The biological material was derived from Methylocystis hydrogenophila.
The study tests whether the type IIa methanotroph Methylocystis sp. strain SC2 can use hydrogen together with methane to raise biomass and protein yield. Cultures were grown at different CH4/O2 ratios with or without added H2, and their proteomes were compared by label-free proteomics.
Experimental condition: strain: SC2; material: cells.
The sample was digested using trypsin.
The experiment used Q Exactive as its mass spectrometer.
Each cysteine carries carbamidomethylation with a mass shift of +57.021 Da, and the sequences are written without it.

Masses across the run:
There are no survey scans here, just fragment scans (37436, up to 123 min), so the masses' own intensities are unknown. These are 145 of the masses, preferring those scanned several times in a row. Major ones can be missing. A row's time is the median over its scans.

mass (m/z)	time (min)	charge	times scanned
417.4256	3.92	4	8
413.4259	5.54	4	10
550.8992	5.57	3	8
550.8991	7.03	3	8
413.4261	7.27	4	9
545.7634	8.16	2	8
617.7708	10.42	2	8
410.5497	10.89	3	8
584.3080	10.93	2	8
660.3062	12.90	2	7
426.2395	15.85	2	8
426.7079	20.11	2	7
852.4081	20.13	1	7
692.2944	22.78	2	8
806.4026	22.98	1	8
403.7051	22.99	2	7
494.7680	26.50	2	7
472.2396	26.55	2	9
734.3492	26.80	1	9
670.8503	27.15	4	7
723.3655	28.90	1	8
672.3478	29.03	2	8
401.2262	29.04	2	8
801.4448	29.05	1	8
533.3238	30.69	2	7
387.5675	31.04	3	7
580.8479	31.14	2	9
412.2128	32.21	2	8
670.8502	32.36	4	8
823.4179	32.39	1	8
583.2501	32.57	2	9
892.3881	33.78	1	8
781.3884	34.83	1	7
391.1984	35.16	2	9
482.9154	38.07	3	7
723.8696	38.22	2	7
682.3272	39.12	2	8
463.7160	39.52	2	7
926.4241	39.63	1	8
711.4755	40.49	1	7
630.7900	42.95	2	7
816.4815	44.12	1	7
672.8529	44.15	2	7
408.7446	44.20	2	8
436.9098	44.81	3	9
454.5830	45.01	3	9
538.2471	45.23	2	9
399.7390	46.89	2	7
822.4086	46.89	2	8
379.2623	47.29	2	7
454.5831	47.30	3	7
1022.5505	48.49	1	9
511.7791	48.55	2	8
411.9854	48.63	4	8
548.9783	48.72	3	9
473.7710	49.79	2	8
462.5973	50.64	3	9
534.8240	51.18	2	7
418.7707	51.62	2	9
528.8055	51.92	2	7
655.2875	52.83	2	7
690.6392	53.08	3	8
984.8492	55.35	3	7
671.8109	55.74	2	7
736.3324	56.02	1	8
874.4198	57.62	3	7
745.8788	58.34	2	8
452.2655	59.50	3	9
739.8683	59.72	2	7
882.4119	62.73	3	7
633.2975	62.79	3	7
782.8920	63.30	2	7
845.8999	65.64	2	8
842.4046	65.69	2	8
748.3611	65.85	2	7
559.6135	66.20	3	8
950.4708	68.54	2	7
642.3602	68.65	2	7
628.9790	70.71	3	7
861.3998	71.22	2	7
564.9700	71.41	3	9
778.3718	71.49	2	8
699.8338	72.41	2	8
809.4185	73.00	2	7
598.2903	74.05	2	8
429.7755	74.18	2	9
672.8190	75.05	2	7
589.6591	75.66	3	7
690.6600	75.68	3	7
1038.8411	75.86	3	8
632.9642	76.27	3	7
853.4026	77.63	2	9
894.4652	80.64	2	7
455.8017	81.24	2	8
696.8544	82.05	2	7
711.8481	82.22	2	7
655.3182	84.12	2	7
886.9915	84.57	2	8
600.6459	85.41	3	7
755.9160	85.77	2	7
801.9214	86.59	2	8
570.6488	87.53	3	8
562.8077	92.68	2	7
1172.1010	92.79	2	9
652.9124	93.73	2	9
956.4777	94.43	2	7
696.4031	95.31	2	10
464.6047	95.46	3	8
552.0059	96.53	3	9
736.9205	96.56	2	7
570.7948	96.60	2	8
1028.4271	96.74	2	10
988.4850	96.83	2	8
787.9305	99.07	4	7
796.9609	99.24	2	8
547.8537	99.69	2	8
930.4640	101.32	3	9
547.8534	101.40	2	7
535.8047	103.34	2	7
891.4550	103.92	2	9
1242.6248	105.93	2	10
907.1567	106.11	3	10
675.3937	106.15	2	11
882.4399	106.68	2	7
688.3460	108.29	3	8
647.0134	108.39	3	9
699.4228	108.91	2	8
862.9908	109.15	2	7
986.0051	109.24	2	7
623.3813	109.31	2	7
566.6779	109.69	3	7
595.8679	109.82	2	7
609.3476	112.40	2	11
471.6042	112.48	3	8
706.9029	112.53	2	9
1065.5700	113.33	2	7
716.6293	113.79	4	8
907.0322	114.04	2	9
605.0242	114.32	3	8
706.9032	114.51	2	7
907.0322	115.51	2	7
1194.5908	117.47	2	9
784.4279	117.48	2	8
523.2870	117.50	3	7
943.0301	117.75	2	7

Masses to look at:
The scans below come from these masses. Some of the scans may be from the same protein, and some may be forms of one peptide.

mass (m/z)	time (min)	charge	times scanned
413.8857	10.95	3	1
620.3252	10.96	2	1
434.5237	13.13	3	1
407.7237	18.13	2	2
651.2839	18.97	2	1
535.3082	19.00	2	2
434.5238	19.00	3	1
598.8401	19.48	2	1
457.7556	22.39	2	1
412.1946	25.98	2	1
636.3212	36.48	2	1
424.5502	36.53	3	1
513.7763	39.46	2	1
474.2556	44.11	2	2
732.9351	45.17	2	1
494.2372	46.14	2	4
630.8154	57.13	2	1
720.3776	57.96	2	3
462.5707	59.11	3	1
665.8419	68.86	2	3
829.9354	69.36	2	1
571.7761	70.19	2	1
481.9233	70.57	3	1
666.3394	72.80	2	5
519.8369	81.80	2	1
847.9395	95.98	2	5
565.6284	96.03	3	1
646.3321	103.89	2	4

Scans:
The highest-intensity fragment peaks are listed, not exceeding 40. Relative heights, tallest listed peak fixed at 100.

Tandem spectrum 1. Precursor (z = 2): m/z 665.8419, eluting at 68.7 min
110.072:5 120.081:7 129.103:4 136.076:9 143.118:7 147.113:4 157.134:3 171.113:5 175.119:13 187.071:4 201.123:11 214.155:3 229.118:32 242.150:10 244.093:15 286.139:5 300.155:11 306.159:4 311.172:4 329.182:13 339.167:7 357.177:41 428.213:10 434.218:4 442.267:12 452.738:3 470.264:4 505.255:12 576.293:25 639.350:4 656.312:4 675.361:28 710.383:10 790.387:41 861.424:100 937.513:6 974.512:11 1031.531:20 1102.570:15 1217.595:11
Best hit: IDAGIADVAAQMR
Assignment confidence: confident, 99%
Protein: 3-hydroxybutyryl-CoA dehydrogenase (F7D13_09240, A0ABX6EIE6, Methylocystis rosea)
Matched peaks:
  175.119 y1
  306.159 y2
  434.218 y3
  505.255 y4
  576.293 y5
  675.361 y6
  790.387 y7
  861.424 y8
  974.512 y9
  1031.531 y10
  1102.570 y11
  1217.595 y12
  229.118 b2
  300.155 b3
  357.177 b4
  470.264 b5
  339.167 b4-H2O
  201.123 a2
  329.182 a4
  442.267 a5
  143.118 int GI-CO
  171.113 int GI
  187.071 int DA
  242.150 int AGI
  244.093 int DAG
  286.139 int ADV

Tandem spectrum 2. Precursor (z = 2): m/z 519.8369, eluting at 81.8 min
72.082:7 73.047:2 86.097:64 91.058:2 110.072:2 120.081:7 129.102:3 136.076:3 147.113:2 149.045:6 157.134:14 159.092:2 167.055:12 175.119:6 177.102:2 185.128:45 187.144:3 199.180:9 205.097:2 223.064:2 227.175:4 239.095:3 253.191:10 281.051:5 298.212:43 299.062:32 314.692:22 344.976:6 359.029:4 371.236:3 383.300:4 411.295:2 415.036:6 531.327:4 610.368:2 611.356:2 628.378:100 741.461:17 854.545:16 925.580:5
Best hit: LALLPSGIVR
Assignment confidence: fairly confident, 90%
Other candidates: ALLLDRLPK [doubtful, 5%]
Matched peaks, assuming the first:
  175.119 y1
  531.327 y5
  628.378 y6
  314.692 y6^2+
  741.461 y7
  371.236 y7^2+
  854.545 y8
  925.580 y9
  185.128 b2
  298.212 b3
  411.295 b4
  610.368 y6-H2O
  611.356 y6-NH3
  157.134 a2
  383.300 a4
  199.180 int LL-CO
  227.175 int LL
  72.082 imm. V
  86.097 imm. L/I

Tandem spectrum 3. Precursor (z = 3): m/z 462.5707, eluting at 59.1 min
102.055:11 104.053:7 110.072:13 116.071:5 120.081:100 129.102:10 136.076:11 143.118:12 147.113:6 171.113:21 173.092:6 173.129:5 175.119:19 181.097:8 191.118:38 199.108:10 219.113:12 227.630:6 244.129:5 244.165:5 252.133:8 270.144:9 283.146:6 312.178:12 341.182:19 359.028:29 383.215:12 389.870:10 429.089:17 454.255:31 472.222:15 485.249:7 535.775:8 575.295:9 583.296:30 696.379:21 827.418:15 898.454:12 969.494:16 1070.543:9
Best hit: FAPTAAMLEAAHR
Assignment confidence: confident, 99%
Protein: Aminotransferase (EHO51_09915, A0A3G8MBN9, Methylocystis rosea)
Matched peaks:
  175.119 y1
  312.178 y2
  383.215 y3
  454.255 y4
  227.630 y4^2+
  583.296 y5
  696.379 y6
  827.418 y7
  898.454 y8
  969.494 y9
  485.249 y9^2+
  1070.543 y10
  535.775 y10^2+
  389.870 y11^3+
  219.113 b2
  283.146 y5-H2O^2+
  575.295 y11-H2O^2+
  191.118 a2
  171.113 int PT-CO
  173.092 int TA
  181.097 int PT-H2O
  199.108 int PT
  244.129 int TAA
  252.133 int APT-H2O
  270.144 int APT
  341.182 int APTA
  472.222 int PTAAM
  102.055 imm. E
  104.053 imm. M
  110.072 imm. H
  120.081 imm. F

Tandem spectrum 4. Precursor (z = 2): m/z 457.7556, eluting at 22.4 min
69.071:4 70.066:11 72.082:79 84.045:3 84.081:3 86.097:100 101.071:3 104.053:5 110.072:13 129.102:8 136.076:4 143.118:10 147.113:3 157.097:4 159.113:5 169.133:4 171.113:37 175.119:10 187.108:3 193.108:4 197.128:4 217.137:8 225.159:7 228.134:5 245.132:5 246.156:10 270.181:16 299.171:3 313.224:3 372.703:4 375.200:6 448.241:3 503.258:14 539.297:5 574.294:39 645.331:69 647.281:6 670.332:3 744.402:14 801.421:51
Best hit: IGVAAQEAR
Assignment confidence: confident, 99%
Protein: Uncharacterized protein (F7D13_11510, A0ABX6EJI0, Methylocystis rosea)
Matched peaks:
  175.119 y1
  246.156 y2
  375.200 y3
  503.258 y4
  574.294 y5
  645.331 y6
  744.402 y7
  372.703 y7^2+
  801.421 y8
  171.113 b2
  270.181 b3
  143.118 a2
  129.102 int GV-CO
  157.097 int GV
  228.134 int GVA
  299.171 int GVAA
  72.082 imm. V
  84.045 imm. E-H2O
  86.097 imm. L/I
  101.071 imm. Q

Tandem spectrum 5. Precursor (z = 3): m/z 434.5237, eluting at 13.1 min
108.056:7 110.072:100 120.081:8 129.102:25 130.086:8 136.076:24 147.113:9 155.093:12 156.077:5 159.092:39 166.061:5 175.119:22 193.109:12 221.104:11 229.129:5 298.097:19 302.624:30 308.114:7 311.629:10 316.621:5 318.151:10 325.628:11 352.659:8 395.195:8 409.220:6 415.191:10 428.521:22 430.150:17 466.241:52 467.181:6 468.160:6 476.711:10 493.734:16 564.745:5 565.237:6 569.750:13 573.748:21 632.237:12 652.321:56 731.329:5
Best hit: HCGGTHWGYAR
Assignment confidence: confident, 99%
Protein: Uncharacterized protein (F7D13_00330, A0ABX6EC90, Methylocystis rosea)
Matched peaks:
  175.119 y1
  409.220 y3
  466.241 y4
  652.321 y5
  395.195 y6^2+
  298.097 b2
  325.628 b6^2+
  229.129 y2-NH3
  318.151 y5-NH3^2+
  493.734 y9-H2O^2+
  573.748 y10-H2O^2+
  632.237 b6-H2O
  316.621 b6-H2O^2+
  428.521 prec-H2O^3+
  110.072 imm. H
  136.076 imm. Y
  159.092 imm. W

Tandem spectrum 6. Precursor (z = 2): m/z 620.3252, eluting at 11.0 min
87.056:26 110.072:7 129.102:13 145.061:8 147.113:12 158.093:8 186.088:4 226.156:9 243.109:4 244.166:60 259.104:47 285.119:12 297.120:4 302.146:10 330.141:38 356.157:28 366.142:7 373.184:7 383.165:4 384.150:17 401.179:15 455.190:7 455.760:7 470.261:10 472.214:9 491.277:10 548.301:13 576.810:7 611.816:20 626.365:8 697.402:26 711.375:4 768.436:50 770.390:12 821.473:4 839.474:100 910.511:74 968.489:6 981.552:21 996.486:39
Best hit: SGNAAAAARPEPK
Assignment confidence: confident, 99%
Protein: FMN-binding protein (nosR, A0A9W6GYX7, Methylocystis echinoides)
Matched peaks:
  147.113 y1
  244.166 y2
  470.261 y4
  626.365 y5
  697.402 y6
  768.436 y7
  839.474 y8
  910.511 y9
  455.760 y9^2+
  981.552 y10
  491.277 y10^2+
  548.301 y11^2+
  576.810 y12^2+
  145.061 b2
  259.104 b3
  330.141 b4
  401.179 b5
  472.214 b6
  770.390 b9
  996.486 b11
  129.102 y1-H2O
  226.156 y2-H2O
  383.165 b5-H2O
  384.150 b5-NH3
  455.190 b6-NH3
  302.146 a4
  373.184 a5
  968.489 a11
  611.816 prec-NH3^2+
  158.093 int NA-CO
  186.088 int NA
  243.109 int GNA
  87.056 imm. N

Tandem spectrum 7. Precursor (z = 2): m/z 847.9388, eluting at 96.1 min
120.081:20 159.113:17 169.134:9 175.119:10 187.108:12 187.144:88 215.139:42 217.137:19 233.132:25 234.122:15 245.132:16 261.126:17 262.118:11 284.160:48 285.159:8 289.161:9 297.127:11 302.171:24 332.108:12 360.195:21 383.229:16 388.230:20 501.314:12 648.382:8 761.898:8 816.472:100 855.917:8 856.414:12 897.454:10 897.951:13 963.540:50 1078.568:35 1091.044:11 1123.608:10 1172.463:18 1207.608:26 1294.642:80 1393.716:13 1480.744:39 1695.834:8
Best hit: TISVSEDFPAFIVNR
Assignment confidence: confident, 99%
Protein: 3-hydroxybutyryl-CoA dehydrogenase (F7D13_09240, A0ABX6EIE6, Methylocystis rosea)
Matched peaks:
  175.119 y1
  289.161 y2
  388.230 y3
  501.314 y4
  648.382 y5
  816.472 y7
  963.540 y8
  1078.568 y9
  1207.608 y10
  1294.642 y11
  1393.716 y12
  1480.744 y13
  215.139 b2
  302.171 b3
  284.160 b3-H2O
  383.229 b4-H2O
  187.144 a2
  159.113 int SV-CO
  187.108 int SV
  332.108 int SED
  120.081 imm. F

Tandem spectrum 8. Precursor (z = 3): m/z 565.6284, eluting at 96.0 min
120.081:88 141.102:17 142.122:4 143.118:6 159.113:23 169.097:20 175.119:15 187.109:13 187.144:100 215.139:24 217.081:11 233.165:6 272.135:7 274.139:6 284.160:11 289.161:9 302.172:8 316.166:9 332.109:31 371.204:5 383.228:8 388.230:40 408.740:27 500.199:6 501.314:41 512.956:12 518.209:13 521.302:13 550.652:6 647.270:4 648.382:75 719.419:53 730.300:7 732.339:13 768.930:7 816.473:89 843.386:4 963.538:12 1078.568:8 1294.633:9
The same neutral mass as scan 7, at another charge and at about the same time. The peaks in common include that scan's y2, y3, y4, y5, y7, y8, y9 and y11.
Best hit: TISVSEDFPAFIVNR
Assignment confidence: confident, 99%
Protein: 3-hydroxybutyryl-CoA dehydrogenase (F7D13_09240, A0ABX6EIE6, Methylocystis rosea)
Matched peaks:
  175.119 y1
  289.161 y2
  388.230 y3
  501.314 y4
  648.382 y5
  719.419 y6
  816.473 y7
  408.740 y7^2+
  963.538 y8
  1078.568 y9
  1294.633 y11
  215.139 b2
  302.172 b3
  732.339 b7
  272.135 y2-NH3
  371.204 y3-NH3
  284.160 b3-H2O
  383.228 b4-H2O
  187.144 a2
  141.102 int PA-CO
  159.113 int SV-CO
  169.097 int PA
  187.109 int SV
  217.081 int SE
  274.139 int SVS
  316.166 int FPA
  332.109 int SED
  120.081 imm. F

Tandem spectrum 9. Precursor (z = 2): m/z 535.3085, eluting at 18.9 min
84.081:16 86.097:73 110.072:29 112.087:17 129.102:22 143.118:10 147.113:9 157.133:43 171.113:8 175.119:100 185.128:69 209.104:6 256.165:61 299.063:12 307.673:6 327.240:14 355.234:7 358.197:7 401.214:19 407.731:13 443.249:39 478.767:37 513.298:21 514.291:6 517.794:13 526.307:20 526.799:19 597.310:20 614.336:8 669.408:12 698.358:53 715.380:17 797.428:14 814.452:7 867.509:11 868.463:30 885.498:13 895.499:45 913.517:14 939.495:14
Best hit: LAAVTGRPER
Assignment confidence: confident, 99%
Protein: 3-hydroxybutyryl-CoA dehydrogenase (F7D13_09240, A0ABX6EIE6, Methylocystis rosea)
Matched peaks:
  175.119 y1
  401.214 y3
  614.336 y5
  307.673 y5^2+
  715.380 y6
  358.197 y6^2+
  814.452 y7
  407.731 y7^2+
  885.498 y8
  443.249 y8^2+
  478.767 y9^2+
  185.128 b2
  256.165 b3
  355.234 b4
  513.298 b6
  669.408 b7
  895.499 b9
  597.310 y5-NH3
  698.358 y6-NH3
  797.428 y7-NH3
  868.463 y8-NH3
  939.495 y9-NH3
  157.133 a2
  327.240 a4
  867.509 a9
  526.307 prec-H2O^2+
  526.799 prec-NH3^2+
  143.118 int AV-CO
  171.113 int AV
  86.097 imm. L/I
  112.087 imm. R-NH3

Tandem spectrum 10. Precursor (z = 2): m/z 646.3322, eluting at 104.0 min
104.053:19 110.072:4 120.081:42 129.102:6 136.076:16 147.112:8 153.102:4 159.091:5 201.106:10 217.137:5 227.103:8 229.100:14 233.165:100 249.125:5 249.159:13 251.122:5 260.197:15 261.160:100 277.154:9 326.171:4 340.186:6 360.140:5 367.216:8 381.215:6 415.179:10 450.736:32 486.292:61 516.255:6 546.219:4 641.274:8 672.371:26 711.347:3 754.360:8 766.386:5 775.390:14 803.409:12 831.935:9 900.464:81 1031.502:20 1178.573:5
Best hit: none found

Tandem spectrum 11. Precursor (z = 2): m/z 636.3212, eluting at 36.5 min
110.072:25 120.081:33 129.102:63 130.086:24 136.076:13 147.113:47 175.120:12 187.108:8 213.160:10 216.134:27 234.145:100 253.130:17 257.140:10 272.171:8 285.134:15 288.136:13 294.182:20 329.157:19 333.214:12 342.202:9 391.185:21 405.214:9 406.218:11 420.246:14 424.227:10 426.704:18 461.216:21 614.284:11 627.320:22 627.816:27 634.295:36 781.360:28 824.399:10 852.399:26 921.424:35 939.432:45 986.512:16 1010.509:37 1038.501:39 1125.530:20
Best hit: RGDAAYFASVSK
Assignment confidence: confident, 99%
Protein: Uncharacterized protein (F7D13_11510, A0ABX6EJI0, Methylocystis rosea)
Matched peaks:
  147.113 y1
  234.145 y2
  333.214 y3
  420.246 y4
  329.157 b3
  634.295 b6
  781.360 b7
  391.185 b7^2+
  852.399 b8
  426.704 b8^2+
  939.432 b9
  1038.501 b10
  1125.530 b11
  129.102 y1-H2O
  130.086 y1-NH3
  216.134 y2-H2O
  921.424 b9-H2O
  461.216 b9-H2O^2+
  1010.509 a10
  627.320 prec-H2O^2+
  187.108 int SV
  405.214 int FASV
  120.081 imm. F
  136.076 imm. Y
  627.816 prec-H2O^2+ 13C

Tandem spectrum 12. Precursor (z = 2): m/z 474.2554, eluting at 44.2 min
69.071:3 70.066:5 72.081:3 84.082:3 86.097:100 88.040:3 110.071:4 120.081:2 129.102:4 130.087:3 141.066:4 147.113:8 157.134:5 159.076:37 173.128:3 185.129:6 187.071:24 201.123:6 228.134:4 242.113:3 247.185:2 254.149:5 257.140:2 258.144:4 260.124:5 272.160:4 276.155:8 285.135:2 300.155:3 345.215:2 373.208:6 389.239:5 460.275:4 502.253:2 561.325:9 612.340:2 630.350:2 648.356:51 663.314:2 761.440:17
Best hit: DAISTALEK
Assignment confidence: confident, 99%
Protein: Response regulator (EHO51_13880, A0A3G8MA89, Methylocystis rosea)
Matched peaks:
  147.113 y1
  276.155 y2
  389.239 y3
  460.275 y4
  561.325 y5
  648.356 y6
  761.440 y7
  187.071 b2
  300.155 b3
  129.102 y1-H2O
  130.087 y1-NH3
  258.144 y2-H2O
  630.350 y6-H2O
  88.040 a1
  159.076 a2
  272.160 a3
  157.134 int AI-CO
  173.128 int IS-CO
  185.129 int AI
  201.123 int IS
  242.113 int STA-H2O
  260.124 int STA
  373.208 int AIST
  84.082 imm. K-NH3
  86.097 imm. L/I

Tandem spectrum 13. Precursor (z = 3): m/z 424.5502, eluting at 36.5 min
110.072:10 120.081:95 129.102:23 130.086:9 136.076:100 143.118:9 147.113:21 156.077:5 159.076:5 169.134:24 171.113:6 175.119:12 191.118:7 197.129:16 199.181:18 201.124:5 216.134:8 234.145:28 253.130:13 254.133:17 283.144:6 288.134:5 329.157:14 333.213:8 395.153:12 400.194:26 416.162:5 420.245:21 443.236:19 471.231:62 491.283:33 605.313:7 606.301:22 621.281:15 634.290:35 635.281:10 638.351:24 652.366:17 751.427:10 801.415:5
The same neutral mass as scan 11, at another charge and at about the same time. Recurring here: scan 11's b3, b6, y1, y2, y3 and y4.
Best hit: RGDAAYFASVSK
Assignment confidence: confident, 99%
Protein: Uncharacterized protein (F7D13_11510, A0ABX6EJI0, Methylocystis rosea)
Matched peaks:
  147.113 y1
  234.145 y2
  333.213 y3
  420.245 y4
  491.283 y5
  638.351 y6
  801.415 y7
  329.157 b3
  400.194 b4
  471.231 b5
  634.290 b6
  129.102 y1-H2O
  130.086 y1-NH3
  216.134 y2-H2O
  156.077 b3-H2O^2+
  443.236 a5
  606.301 a6
  159.076 int AS
  120.081 imm. F
  136.076 imm. Y

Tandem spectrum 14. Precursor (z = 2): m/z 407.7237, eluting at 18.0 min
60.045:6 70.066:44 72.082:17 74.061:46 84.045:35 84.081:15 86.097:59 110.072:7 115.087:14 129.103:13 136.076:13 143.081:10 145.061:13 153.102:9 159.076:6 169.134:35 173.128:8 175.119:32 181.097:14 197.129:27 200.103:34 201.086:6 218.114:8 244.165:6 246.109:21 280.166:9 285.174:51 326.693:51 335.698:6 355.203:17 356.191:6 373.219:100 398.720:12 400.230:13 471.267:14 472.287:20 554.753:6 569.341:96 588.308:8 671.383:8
Best hit: SGTPVPTR
Assignment confidence: confident, 98%
Protein: 3-hydroxybutyryl-CoA dehydrogenase (F7D13_09240, A0ABX6EIE6, Methylocystis rosea)
Matched peaks:
  175.119 y1
  373.219 y3
  472.287 y4
  569.341 y5
  285.174 y5^2+
  335.698 y6^2+
  145.061 b2
  246.109 b3
  356.191 y3-NH3
  326.693 y6-H2O^2+
  60.045 a1
  218.114 a3
  398.720 prec-H2O^2+
  159.076 int GT
  169.134 int PV-CO
  197.129 int PV
  70.066 imm. P
  72.082 imm. V
  74.061 imm. T

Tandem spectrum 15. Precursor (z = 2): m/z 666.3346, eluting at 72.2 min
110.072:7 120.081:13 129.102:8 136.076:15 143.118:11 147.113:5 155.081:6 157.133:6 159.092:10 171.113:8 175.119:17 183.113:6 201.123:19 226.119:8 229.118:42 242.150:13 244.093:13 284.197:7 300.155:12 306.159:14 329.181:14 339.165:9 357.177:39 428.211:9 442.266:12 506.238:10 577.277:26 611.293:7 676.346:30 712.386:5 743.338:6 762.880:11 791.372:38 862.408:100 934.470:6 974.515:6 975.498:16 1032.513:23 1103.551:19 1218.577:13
Against scan 1, the neutral mass is about 0.99 Da heavier. The peaks in common include that scan's b2, b3, b4, y1 and y2. Shifted by that mass: that scan's y4 to 506.238, y5 to 577.277, y6 to 676.346, y7 to 791.372, y8 to 862.408.
Best hit: IDAGIADVAAQ[+0.9840]MR
Assignment confidence: confident, 98%
Protein: 3-hydroxybutyryl-CoA dehydrogenase (F7D13_09240, A0ABX6EIE6, Methylocystis rosea)
Matched peaks:
  175.119 y1
  306.159 y2
  506.238 y4
  577.277 y5
  676.346 y6
  791.372 y7
  862.408 y8
  975.498 y9
  1032.513 y10
  1103.551 y11
  1218.577 y12
  229.118 b2
  300.155 b3
  357.177 b4
  339.165 b4-H2O
  201.123 a2
  329.181 a4
  143.118 int GI-CO
  171.113 int GI
  242.150 int AGI
  244.093 int DAG

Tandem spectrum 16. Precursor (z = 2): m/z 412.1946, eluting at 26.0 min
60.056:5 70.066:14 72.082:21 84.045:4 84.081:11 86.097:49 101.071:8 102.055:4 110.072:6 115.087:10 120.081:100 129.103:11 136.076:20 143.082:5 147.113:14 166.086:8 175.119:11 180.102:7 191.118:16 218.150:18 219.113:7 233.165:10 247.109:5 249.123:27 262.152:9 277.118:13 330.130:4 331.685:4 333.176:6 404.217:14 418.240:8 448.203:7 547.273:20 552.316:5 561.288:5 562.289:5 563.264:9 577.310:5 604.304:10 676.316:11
Best hit: FEVDDAK
Assignment confidence: confident, 99%
Protein: PepSY domain-containing protein (F7D13_11900, A0ABX6ELN7, Methylocystis rosea)
Matched peaks:
  147.113 y1
  218.150 y2
  333.176 y3
  448.203 y4
  547.273 y5
  676.316 y6
  277.118 b2
  129.103 y1-H2O
  249.123 a2
  330.130 int VDD
  72.082 imm. V
  84.045 imm. E-H2O
  84.081 imm. K-NH3
  102.055 imm. E
  120.081 imm. F

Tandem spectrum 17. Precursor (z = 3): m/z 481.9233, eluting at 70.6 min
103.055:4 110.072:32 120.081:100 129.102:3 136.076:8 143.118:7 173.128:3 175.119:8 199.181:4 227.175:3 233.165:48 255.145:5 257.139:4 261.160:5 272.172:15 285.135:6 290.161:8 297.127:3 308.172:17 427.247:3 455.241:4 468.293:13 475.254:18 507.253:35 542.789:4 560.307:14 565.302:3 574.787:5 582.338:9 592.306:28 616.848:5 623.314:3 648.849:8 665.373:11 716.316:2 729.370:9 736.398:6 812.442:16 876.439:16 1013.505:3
Best hit: FIGIHFM[+15.9949]NPVPR
Assignment confidence: confident, 99%
Protein: 3-hydroxybutyryl-CoA dehydrogenase (F7D13_09240, A0ABX6EIE6, Methylocystis rosea)
Matched peaks:
  175.119 y1
  272.172 y2
  468.293 y4
  582.338 y5
  729.370 y6
  876.439 y7
  1013.505 y8
  507.253 y8^2+
  592.306 y10^2+
  648.849 y11^2+
  261.160 b2
  255.145 y2-NH3
  665.373 y6-CH4SO
  812.442 y7-CH4SO
  475.254 y8-CH4SO^2+
  560.307 y10-CH4SO^2+
  616.848 y11-CH4SO^2+
  233.165 a2
  257.139 int HF-CO
  285.135 int HF
  308.172 int GIH
  455.241 int GIHF
  110.072 imm. H
  120.081 imm. F

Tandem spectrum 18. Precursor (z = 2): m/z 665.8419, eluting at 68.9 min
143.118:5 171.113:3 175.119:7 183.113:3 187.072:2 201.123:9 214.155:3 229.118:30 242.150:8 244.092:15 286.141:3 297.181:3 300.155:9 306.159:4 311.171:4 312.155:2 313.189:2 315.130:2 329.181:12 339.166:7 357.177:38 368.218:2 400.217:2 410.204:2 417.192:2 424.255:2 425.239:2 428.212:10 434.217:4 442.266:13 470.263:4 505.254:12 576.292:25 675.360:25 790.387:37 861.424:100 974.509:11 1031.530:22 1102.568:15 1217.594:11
Same precursor as scan 1 and at about the same time. Shared peaks include that scan's y5, y6, y7, y8, y9, y10, y11 and y12.
Best hit: IDAGIADVAAQMR
Assignment confidence: confident, 99%
Protein: 3-hydroxybutyryl-CoA dehydrogenase (F7D13_09240, A0ABX6EIE6, Methylocystis rosea)
Matched peaks:
  175.119 y1
  306.159 y2
  434.217 y3
  505.254 y4
  576.292 y5
  675.360 y6
  790.387 y7
  861.424 y8
  974.509 y9
  1031.530 y10
  1102.568 y11
  1217.594 y12
  229.118 b2
  300.155 b3
  357.177 b4
  470.263 b5
  417.192 y3-NH3
  339.166 b4-H2O
  201.123 a2
  329.181 a4
  442.266 a5
  143.118 int GI-CO
  171.113 int GI
  187.072 int DA
  242.150 int AGI
  244.092 int DAG
  286.141 int ADV
  313.189 int AGIA

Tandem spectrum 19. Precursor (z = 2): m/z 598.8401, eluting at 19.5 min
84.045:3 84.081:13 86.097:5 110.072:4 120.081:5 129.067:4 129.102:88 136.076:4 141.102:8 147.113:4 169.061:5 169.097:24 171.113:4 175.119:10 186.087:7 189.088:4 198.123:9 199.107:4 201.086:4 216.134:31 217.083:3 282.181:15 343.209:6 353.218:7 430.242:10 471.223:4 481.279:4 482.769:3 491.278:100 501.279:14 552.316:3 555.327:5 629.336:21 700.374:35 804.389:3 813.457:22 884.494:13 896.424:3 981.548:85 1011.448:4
Best hit: SKPALAQASPAR
Assignment confidence: confident, 99%
Protein: FMN-binding protein (nosR, A0A9W6GYX7, Methylocystis echinoides)
Matched peaks:
  175.119 y1
  343.209 y3
  430.242 y4
  501.279 y5
  629.336 y6
  700.374 y7
  813.457 y8
  884.494 y9
  981.548 y10
  491.278 y10^2+
  555.327 y11^2+
  216.134 b2
  482.769 y10-NH3^2+
  198.123 b2-H2O
  199.107 b2-NH3
  141.102 int PA-CO
  169.097 int PA
  282.181 int PAL
  353.218 int PALA
  481.279 int PALAQ
  552.316 int PALAQA
  84.045 imm. Q-NH3
  84.081 imm. K-NH3
  86.097 imm. L/I

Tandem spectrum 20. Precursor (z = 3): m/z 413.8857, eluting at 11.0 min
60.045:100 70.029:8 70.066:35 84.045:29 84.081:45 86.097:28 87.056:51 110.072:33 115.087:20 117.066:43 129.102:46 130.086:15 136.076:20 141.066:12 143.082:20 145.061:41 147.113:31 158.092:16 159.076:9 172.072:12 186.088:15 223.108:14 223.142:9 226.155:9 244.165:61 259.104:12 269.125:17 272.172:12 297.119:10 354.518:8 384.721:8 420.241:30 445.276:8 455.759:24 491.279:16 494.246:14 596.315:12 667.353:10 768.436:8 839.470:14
The same neutral mass as scan 6, at another charge and at about the same time. The peaks in common include that scan's b2, b3, y1, y2, y7, y8, y9^2+ and y10^2+.
Best hit: SGNAAAAARPEPK
Assignment confidence: confident, 99%
Protein: FMN-binding protein (nosR, A0A9W6GYX7, Methylocystis echinoides)
Matched peaks:
  147.113 y1
  244.165 y2
  768.436 y7
  384.721 y7^2+
  839.470 y8
  420.241 y8^2+
  455.759 y9^2+
  491.279 y10^2+
  145.061 b2
  259.104 b3
  129.102 y1-H2O
  130.086 y1-NH3
  226.155 y2-H2O
  60.045 a1
  117.066 a2
  115.087 int AA-CO
  143.082 int AA
  158.092 int NA-CO
  172.072 int GN
  186.088 int NA
  70.066 imm. P
  84.045 imm. E-H2O
  84.081 imm. K-NH3
  87.056 imm. N

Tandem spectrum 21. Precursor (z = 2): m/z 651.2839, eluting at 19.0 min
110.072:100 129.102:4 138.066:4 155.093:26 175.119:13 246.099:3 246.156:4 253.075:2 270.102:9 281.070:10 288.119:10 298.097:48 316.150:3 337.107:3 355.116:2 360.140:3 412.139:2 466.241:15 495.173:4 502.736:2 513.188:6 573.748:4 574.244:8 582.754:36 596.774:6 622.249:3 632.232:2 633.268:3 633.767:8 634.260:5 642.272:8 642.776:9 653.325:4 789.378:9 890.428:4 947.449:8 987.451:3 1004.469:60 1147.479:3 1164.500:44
Same neutral mass as scan 5, at another charge, but 6 min later. Shared peaks include that scan's b2, y1 and y4.
Best hit: HCGGTHWGYAR
Assignment confidence: confident, 99%
Protein: Uncharacterized protein (F7D13_00330, A0ABX6EC90, Methylocystis rosea)
Matched peaks:
  175.119 y1
  246.156 y2
  466.241 y4
  789.378 y6
  890.428 y7
  947.449 y8
  1004.469 y9
  502.736 y9^2+
  1164.500 y10
  582.754 y10^2+
  298.097 b2
  355.116 b3
  412.139 b4
  513.188 b5
  987.451 y9-NH3
  1147.479 y10-NH3
  573.748 y10-H2O^2+
  574.244 y10-NH3^2+
  337.107 b3-H2O
  495.173 b5-H2O
  632.232 b6-H2O
  270.102 a2
  642.272 prec-H2O^2+
  642.776 prec-NH3^2+
  110.072 imm. H

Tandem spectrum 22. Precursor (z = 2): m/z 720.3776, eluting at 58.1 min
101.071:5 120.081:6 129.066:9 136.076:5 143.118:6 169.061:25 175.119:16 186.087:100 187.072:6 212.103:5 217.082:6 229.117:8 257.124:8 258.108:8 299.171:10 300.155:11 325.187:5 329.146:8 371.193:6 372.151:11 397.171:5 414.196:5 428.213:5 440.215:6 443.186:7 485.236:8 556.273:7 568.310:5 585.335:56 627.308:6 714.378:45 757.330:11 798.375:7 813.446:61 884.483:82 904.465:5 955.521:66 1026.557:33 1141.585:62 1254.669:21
Best hit: GQIDAAAVEPALER
Assignment confidence: confident, 99%
Protein: 3-hydroxybutyryl-CoA dehydrogenase (F7D13_09240, A0ABX6EIE6, Methylocystis rosea)
Matched peaks:
  175.119 y1
  585.335 y5
  714.378 y6
  813.446 y7
  884.483 y8
  955.521 y9
  1026.557 y10
  1141.585 y11
  1254.669 y12
  186.087 b2
  299.171 b3
  414.196 b4
  485.236 b5
  556.273 b6
  627.308 b7
  568.310 y5-NH3
  169.061 b2-NH3
  397.171 b4-NH3
  187.072 int DA
  229.117 int ID
  258.108 int DAA
  300.155 int IDA
  329.146 int DAAA
  371.193 int IDAA
  428.213 int QIDA
  101.071 imm. Q

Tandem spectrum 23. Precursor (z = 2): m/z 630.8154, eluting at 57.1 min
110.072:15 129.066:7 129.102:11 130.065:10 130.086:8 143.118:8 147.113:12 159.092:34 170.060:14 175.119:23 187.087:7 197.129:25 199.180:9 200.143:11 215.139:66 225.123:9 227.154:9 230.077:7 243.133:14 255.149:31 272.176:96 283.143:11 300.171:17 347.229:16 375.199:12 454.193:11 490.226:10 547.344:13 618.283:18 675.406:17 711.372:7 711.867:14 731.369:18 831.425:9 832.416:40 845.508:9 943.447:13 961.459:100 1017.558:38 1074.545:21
Best hit: WIETLQDAER
Assignment confidence: confident, 99%
Protein: Cation:proton antiporter (F7D13_05560, A0ABX6EFG1, Methylocystis rosea)
Matched peaks:
  175.119 y1
  375.199 y3
  490.226 y4
  618.283 y5
  731.369 y6
  832.416 y7
  961.459 y8
  1074.545 y9
  300.171 b2
  943.447 y8-H2O
  272.176 a2
  197.129 int TL-H2O
  215.139 int TL
  225.123 int IE-H2O
  243.133 int IE
  159.092 imm. W

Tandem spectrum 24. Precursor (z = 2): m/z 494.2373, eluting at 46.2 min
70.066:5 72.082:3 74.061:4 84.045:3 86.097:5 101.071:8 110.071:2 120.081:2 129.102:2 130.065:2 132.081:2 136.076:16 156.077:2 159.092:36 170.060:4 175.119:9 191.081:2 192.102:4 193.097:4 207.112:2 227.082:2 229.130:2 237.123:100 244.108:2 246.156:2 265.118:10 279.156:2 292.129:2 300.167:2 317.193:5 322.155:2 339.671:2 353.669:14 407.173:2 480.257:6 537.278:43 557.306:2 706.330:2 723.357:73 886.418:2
Best hit: TYWGYAAR
Assignment confidence: confident, 99%
Protein: Uncharacterized protein (F7D13_00330, A0ABX6EC90, Methylocystis rosea)
Matched peaks:
  175.119 y1
  246.156 y2
  317.193 y3
  480.257 y4
  537.278 y5
  723.357 y6
  886.418 y7
  265.118 b2
  229.130 y2-NH3
  300.167 y3-NH3
  706.330 y6-NH3
  353.669 y6-NH3^2+
  74.061 a1
  237.123 a2
  244.108 int WG
  292.129 int GYA
  407.173 int YWG
  136.076 imm. Y
  159.092 imm. W

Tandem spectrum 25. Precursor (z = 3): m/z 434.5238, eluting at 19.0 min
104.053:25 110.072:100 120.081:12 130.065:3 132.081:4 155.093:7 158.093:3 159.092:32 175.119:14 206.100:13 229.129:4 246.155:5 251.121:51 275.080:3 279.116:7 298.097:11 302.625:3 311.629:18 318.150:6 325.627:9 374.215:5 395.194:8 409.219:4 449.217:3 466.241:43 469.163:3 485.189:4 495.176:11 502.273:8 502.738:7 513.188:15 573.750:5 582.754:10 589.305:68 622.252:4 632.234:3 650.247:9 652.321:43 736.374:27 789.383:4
The same precursor as scan 5, but 6 min later. Shared peaks include scan 5's b2, b6^2+, y1, y3, y4, y5 and y6^2+.
Best hit: HCGGTHWGYAR
Assignment confidence: confident, 99%
Protein: Uncharacterized protein (F7D13_00330, A0ABX6EC90, Methylocystis rosea)
Matched peaks:
  175.119 y1
  246.155 y2
  409.219 y3
  466.241 y4
  652.321 y5
  789.383 y6
  395.194 y6^2+
  502.738 y9^2+
  582.754 y10^2+
  298.097 b2
  513.188 b5
  650.247 b6
  325.627 b6^2+
  158.093 y1-NH3
  229.129 y2-NH3
  449.217 y4-NH3
  318.150 y5-NH3^2+
  573.750 y10-H2O^2+
  495.176 b5-H2O
  632.234 b6-H2O
  485.189 a5
  622.252 a6
  275.080 int CGG
  110.072 imm. H
  159.092 imm. W

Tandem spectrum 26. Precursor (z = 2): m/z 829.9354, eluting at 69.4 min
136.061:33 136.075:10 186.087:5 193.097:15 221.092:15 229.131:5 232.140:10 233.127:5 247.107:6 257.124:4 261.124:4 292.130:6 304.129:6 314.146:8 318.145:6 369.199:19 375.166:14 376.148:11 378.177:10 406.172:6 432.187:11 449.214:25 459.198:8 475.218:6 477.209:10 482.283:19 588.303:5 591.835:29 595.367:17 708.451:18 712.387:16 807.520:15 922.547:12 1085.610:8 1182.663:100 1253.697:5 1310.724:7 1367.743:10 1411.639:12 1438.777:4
Best hit: unassigned

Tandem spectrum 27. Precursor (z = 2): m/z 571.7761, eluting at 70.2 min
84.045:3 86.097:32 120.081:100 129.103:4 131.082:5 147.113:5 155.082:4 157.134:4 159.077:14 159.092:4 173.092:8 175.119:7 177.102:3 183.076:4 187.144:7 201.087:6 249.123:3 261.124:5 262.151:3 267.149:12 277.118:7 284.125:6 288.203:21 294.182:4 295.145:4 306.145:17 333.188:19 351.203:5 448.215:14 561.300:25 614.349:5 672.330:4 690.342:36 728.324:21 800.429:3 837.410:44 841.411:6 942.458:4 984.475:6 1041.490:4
Best hit: TGFFEIDTGR
Assignment confidence: confident, 99%
Protein: Integral membrane protein (LMG27198_25030, A0A9W6GV70, Methylocystis echinoides)
Matched peaks:
  175.119 y1
  333.188 y3
  448.215 y4
  561.300 y5
  690.342 y6
  837.410 y7
  984.475 y8
  159.077 b2
  306.145 b3
  672.330 y6-H2O
  131.082 a2
  249.123 int FE-CO
  267.149 int FF-CO
  277.118 int FE
  295.145 int FF
  84.045 imm. E-H2O
  86.097 imm. L/I
  120.081 imm. F

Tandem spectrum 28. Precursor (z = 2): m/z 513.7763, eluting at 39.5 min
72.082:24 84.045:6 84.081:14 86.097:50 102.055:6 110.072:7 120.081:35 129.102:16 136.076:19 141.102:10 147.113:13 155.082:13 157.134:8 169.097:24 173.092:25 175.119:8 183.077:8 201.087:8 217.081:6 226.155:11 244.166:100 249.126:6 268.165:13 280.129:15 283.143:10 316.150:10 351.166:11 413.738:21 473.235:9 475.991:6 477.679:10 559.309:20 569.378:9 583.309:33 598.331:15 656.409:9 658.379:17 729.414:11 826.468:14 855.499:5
Best hit: EAPAVSIDPK
Assignment confidence: confident, 99%
Protein: Uncharacterized protein (F7D13_11510, A0ABX6EJI0, Methylocystis rosea)
Matched peaks:
  147.113 y1
  244.166 y2
  559.309 y5
  658.379 y6
  729.414 y7
  826.468 y8
  413.738 y8^2+
  201.087 b2
  129.102 y1-H2O
  226.155 y2-H2O
  183.077 b2-H2O
  280.129 b3-H2O
  351.166 b4-H2O
  102.055 a1
  173.092 a2
  141.102 int AP-CO
  169.097 int AP
  268.165 int PAV
  316.150 int SID
  583.309 int PAVSID
  72.082 imm. V
  84.045 imm. E-H2O
  84.081 imm. K-NH3
  86.097 imm. L/I

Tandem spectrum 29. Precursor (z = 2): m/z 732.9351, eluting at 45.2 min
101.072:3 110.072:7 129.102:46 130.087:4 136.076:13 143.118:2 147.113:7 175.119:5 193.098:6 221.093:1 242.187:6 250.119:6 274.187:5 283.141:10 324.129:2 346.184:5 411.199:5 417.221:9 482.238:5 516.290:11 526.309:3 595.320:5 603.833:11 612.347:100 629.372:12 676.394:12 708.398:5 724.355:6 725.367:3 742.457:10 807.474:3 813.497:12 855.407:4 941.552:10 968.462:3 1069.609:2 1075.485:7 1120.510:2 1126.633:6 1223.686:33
Best hit: LKPGQQALLVAGGGR
Assignment confidence: confident, 99%
Protein: FMN-binding protein (nosR, A0A9W6GYX7, Methylocystis echinoides)
Matched peaks:
  175.119 y1
  346.184 y4
  417.221 y5
  516.290 y6
  629.372 y7
  742.457 y8
  813.497 y9
  941.552 y10
  1069.609 y11
  1126.633 y12
  1223.686 y13
  612.347 y13^2+
  676.394 y14^2+
  242.187 b2
  603.833 y13-NH3^2+
  283.141 int PGQ
  411.199 int PGQQ
  482.238 int PGQQA
  595.320 int PGQQAL
  101.072 imm. Q

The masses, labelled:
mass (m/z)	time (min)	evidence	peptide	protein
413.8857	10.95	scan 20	SGNAAAAARPEPK	nosR
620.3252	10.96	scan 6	SGNAAAAARPEPK	nosR
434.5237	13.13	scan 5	HCGGTHWGYAR	Uncharacterized protein (A0ABX6EC90)
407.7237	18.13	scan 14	SGTPVPTR	3-hydroxybutyryl-CoA dehydrogenase (A0ABX6EIE6)
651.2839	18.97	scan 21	HCGGTHWGYAR	Uncharacterized protein (A0ABX6EC90)
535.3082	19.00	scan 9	LAAVTGRPER	3-hydroxybutyryl-CoA dehydrogenase (A0ABX6EIE6)
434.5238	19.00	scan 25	HCGGTHWGYAR	Uncharacterized protein (A0ABX6EC90)
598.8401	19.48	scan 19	SKPALAQASPAR	nosR
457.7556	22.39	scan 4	IGVAAQEAR	Uncharacterized protein (A0ABX6EJI0)
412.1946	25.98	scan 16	FEVDDAK	PepSY domain-containing protein (A0ABX6ELN7)
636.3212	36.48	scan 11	RGDAAYFASVSK	Uncharacterized protein (A0ABX6EJI0)
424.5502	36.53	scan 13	RGDAAYFASVSK	Uncharacterized protein (A0ABX6EJI0)
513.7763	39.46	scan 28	EAPAVSIDPK	Uncharacterized protein (A0ABX6EJI0)
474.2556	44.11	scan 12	DAISTALEK	Response regulator (A0A3G8MA89)
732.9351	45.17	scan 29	LKPGQQALLVAGGGR	nosR
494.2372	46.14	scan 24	TYWGYAAR	Uncharacterized protein (A0ABX6EC90)
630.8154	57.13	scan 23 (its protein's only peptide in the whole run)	WIETLQDAER	Cation:proton antiporter (A0ABX6EFG1) (rests on one peptide)
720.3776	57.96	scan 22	GQIDAAAVEPALER	3-hydroxybutyryl-CoA dehydrogenase (A0ABX6EIE6)
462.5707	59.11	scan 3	FAPTAAMLEAAHR	Aminotransferase (A0A3G8MBN9)
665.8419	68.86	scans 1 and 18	IDAGIADVAAQMR	3-hydroxybutyryl-CoA dehydrogenase (A0ABX6EIE6)
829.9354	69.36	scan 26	unknown	-
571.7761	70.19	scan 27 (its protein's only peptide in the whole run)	TGFFEIDTGR	Integral membrane protein (A0A9W6GV70) (rests on one peptide)
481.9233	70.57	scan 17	FIGIHFM[+15.9949]NPVPR	3-hydroxybutyryl-CoA dehydrogenase (A0ABX6EIE6)
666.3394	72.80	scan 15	IDAGIADVAAQ[+0.9840]MR	3-hydroxybutyryl-CoA dehydrogenase (A0ABX6EIE6)
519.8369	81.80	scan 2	LALLPSGIVR	-
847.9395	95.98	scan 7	TISVSEDFPAFIVNR	3-hydroxybutyryl-CoA dehydrogenase (A0ABX6EIE6)
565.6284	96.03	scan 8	TISVSEDFPAFIVNR	3-hydroxybutyryl-CoA dehydrogenase (A0ABX6EIE6)
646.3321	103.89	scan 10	unknown	-

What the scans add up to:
- Scans 1, 7, 8, 9, 14, 15, 17, 18 and 22: 6 peptides of 3-hydroxybutyryl-CoA dehydrogenase (F7D13_09240, A0ABX6EIE6, Methylocystis rosea). These scans cover residues 41-53, 59-72, 128-149, 179-193 and 286-293 of its 293 residues.
- Scans 4, 11, 13 and 28: 3 peptides of Uncharacterized protein (F7D13_11510, A0ABX6EJI0, Methylocystis rosea). These scans cover residues 27-38, 69-77 and 90-99 of its 147 residues.
- Scans 5, 21, 24 and 25: 2 peptides of Uncharacterized protein (F7D13_00330, A0ABX6EC90, Methylocystis rosea). These scans cover residues 46-56 and 60-67 of its 155 residues.
- Scans 6, 19, 20 and 29: 3 peptides of FMN-binding protein (nosR, A0A9W6GYX7, Methylocystis echinoides). These scans cover residues 189-201, 237-251 and 676-687 of its 694 residues.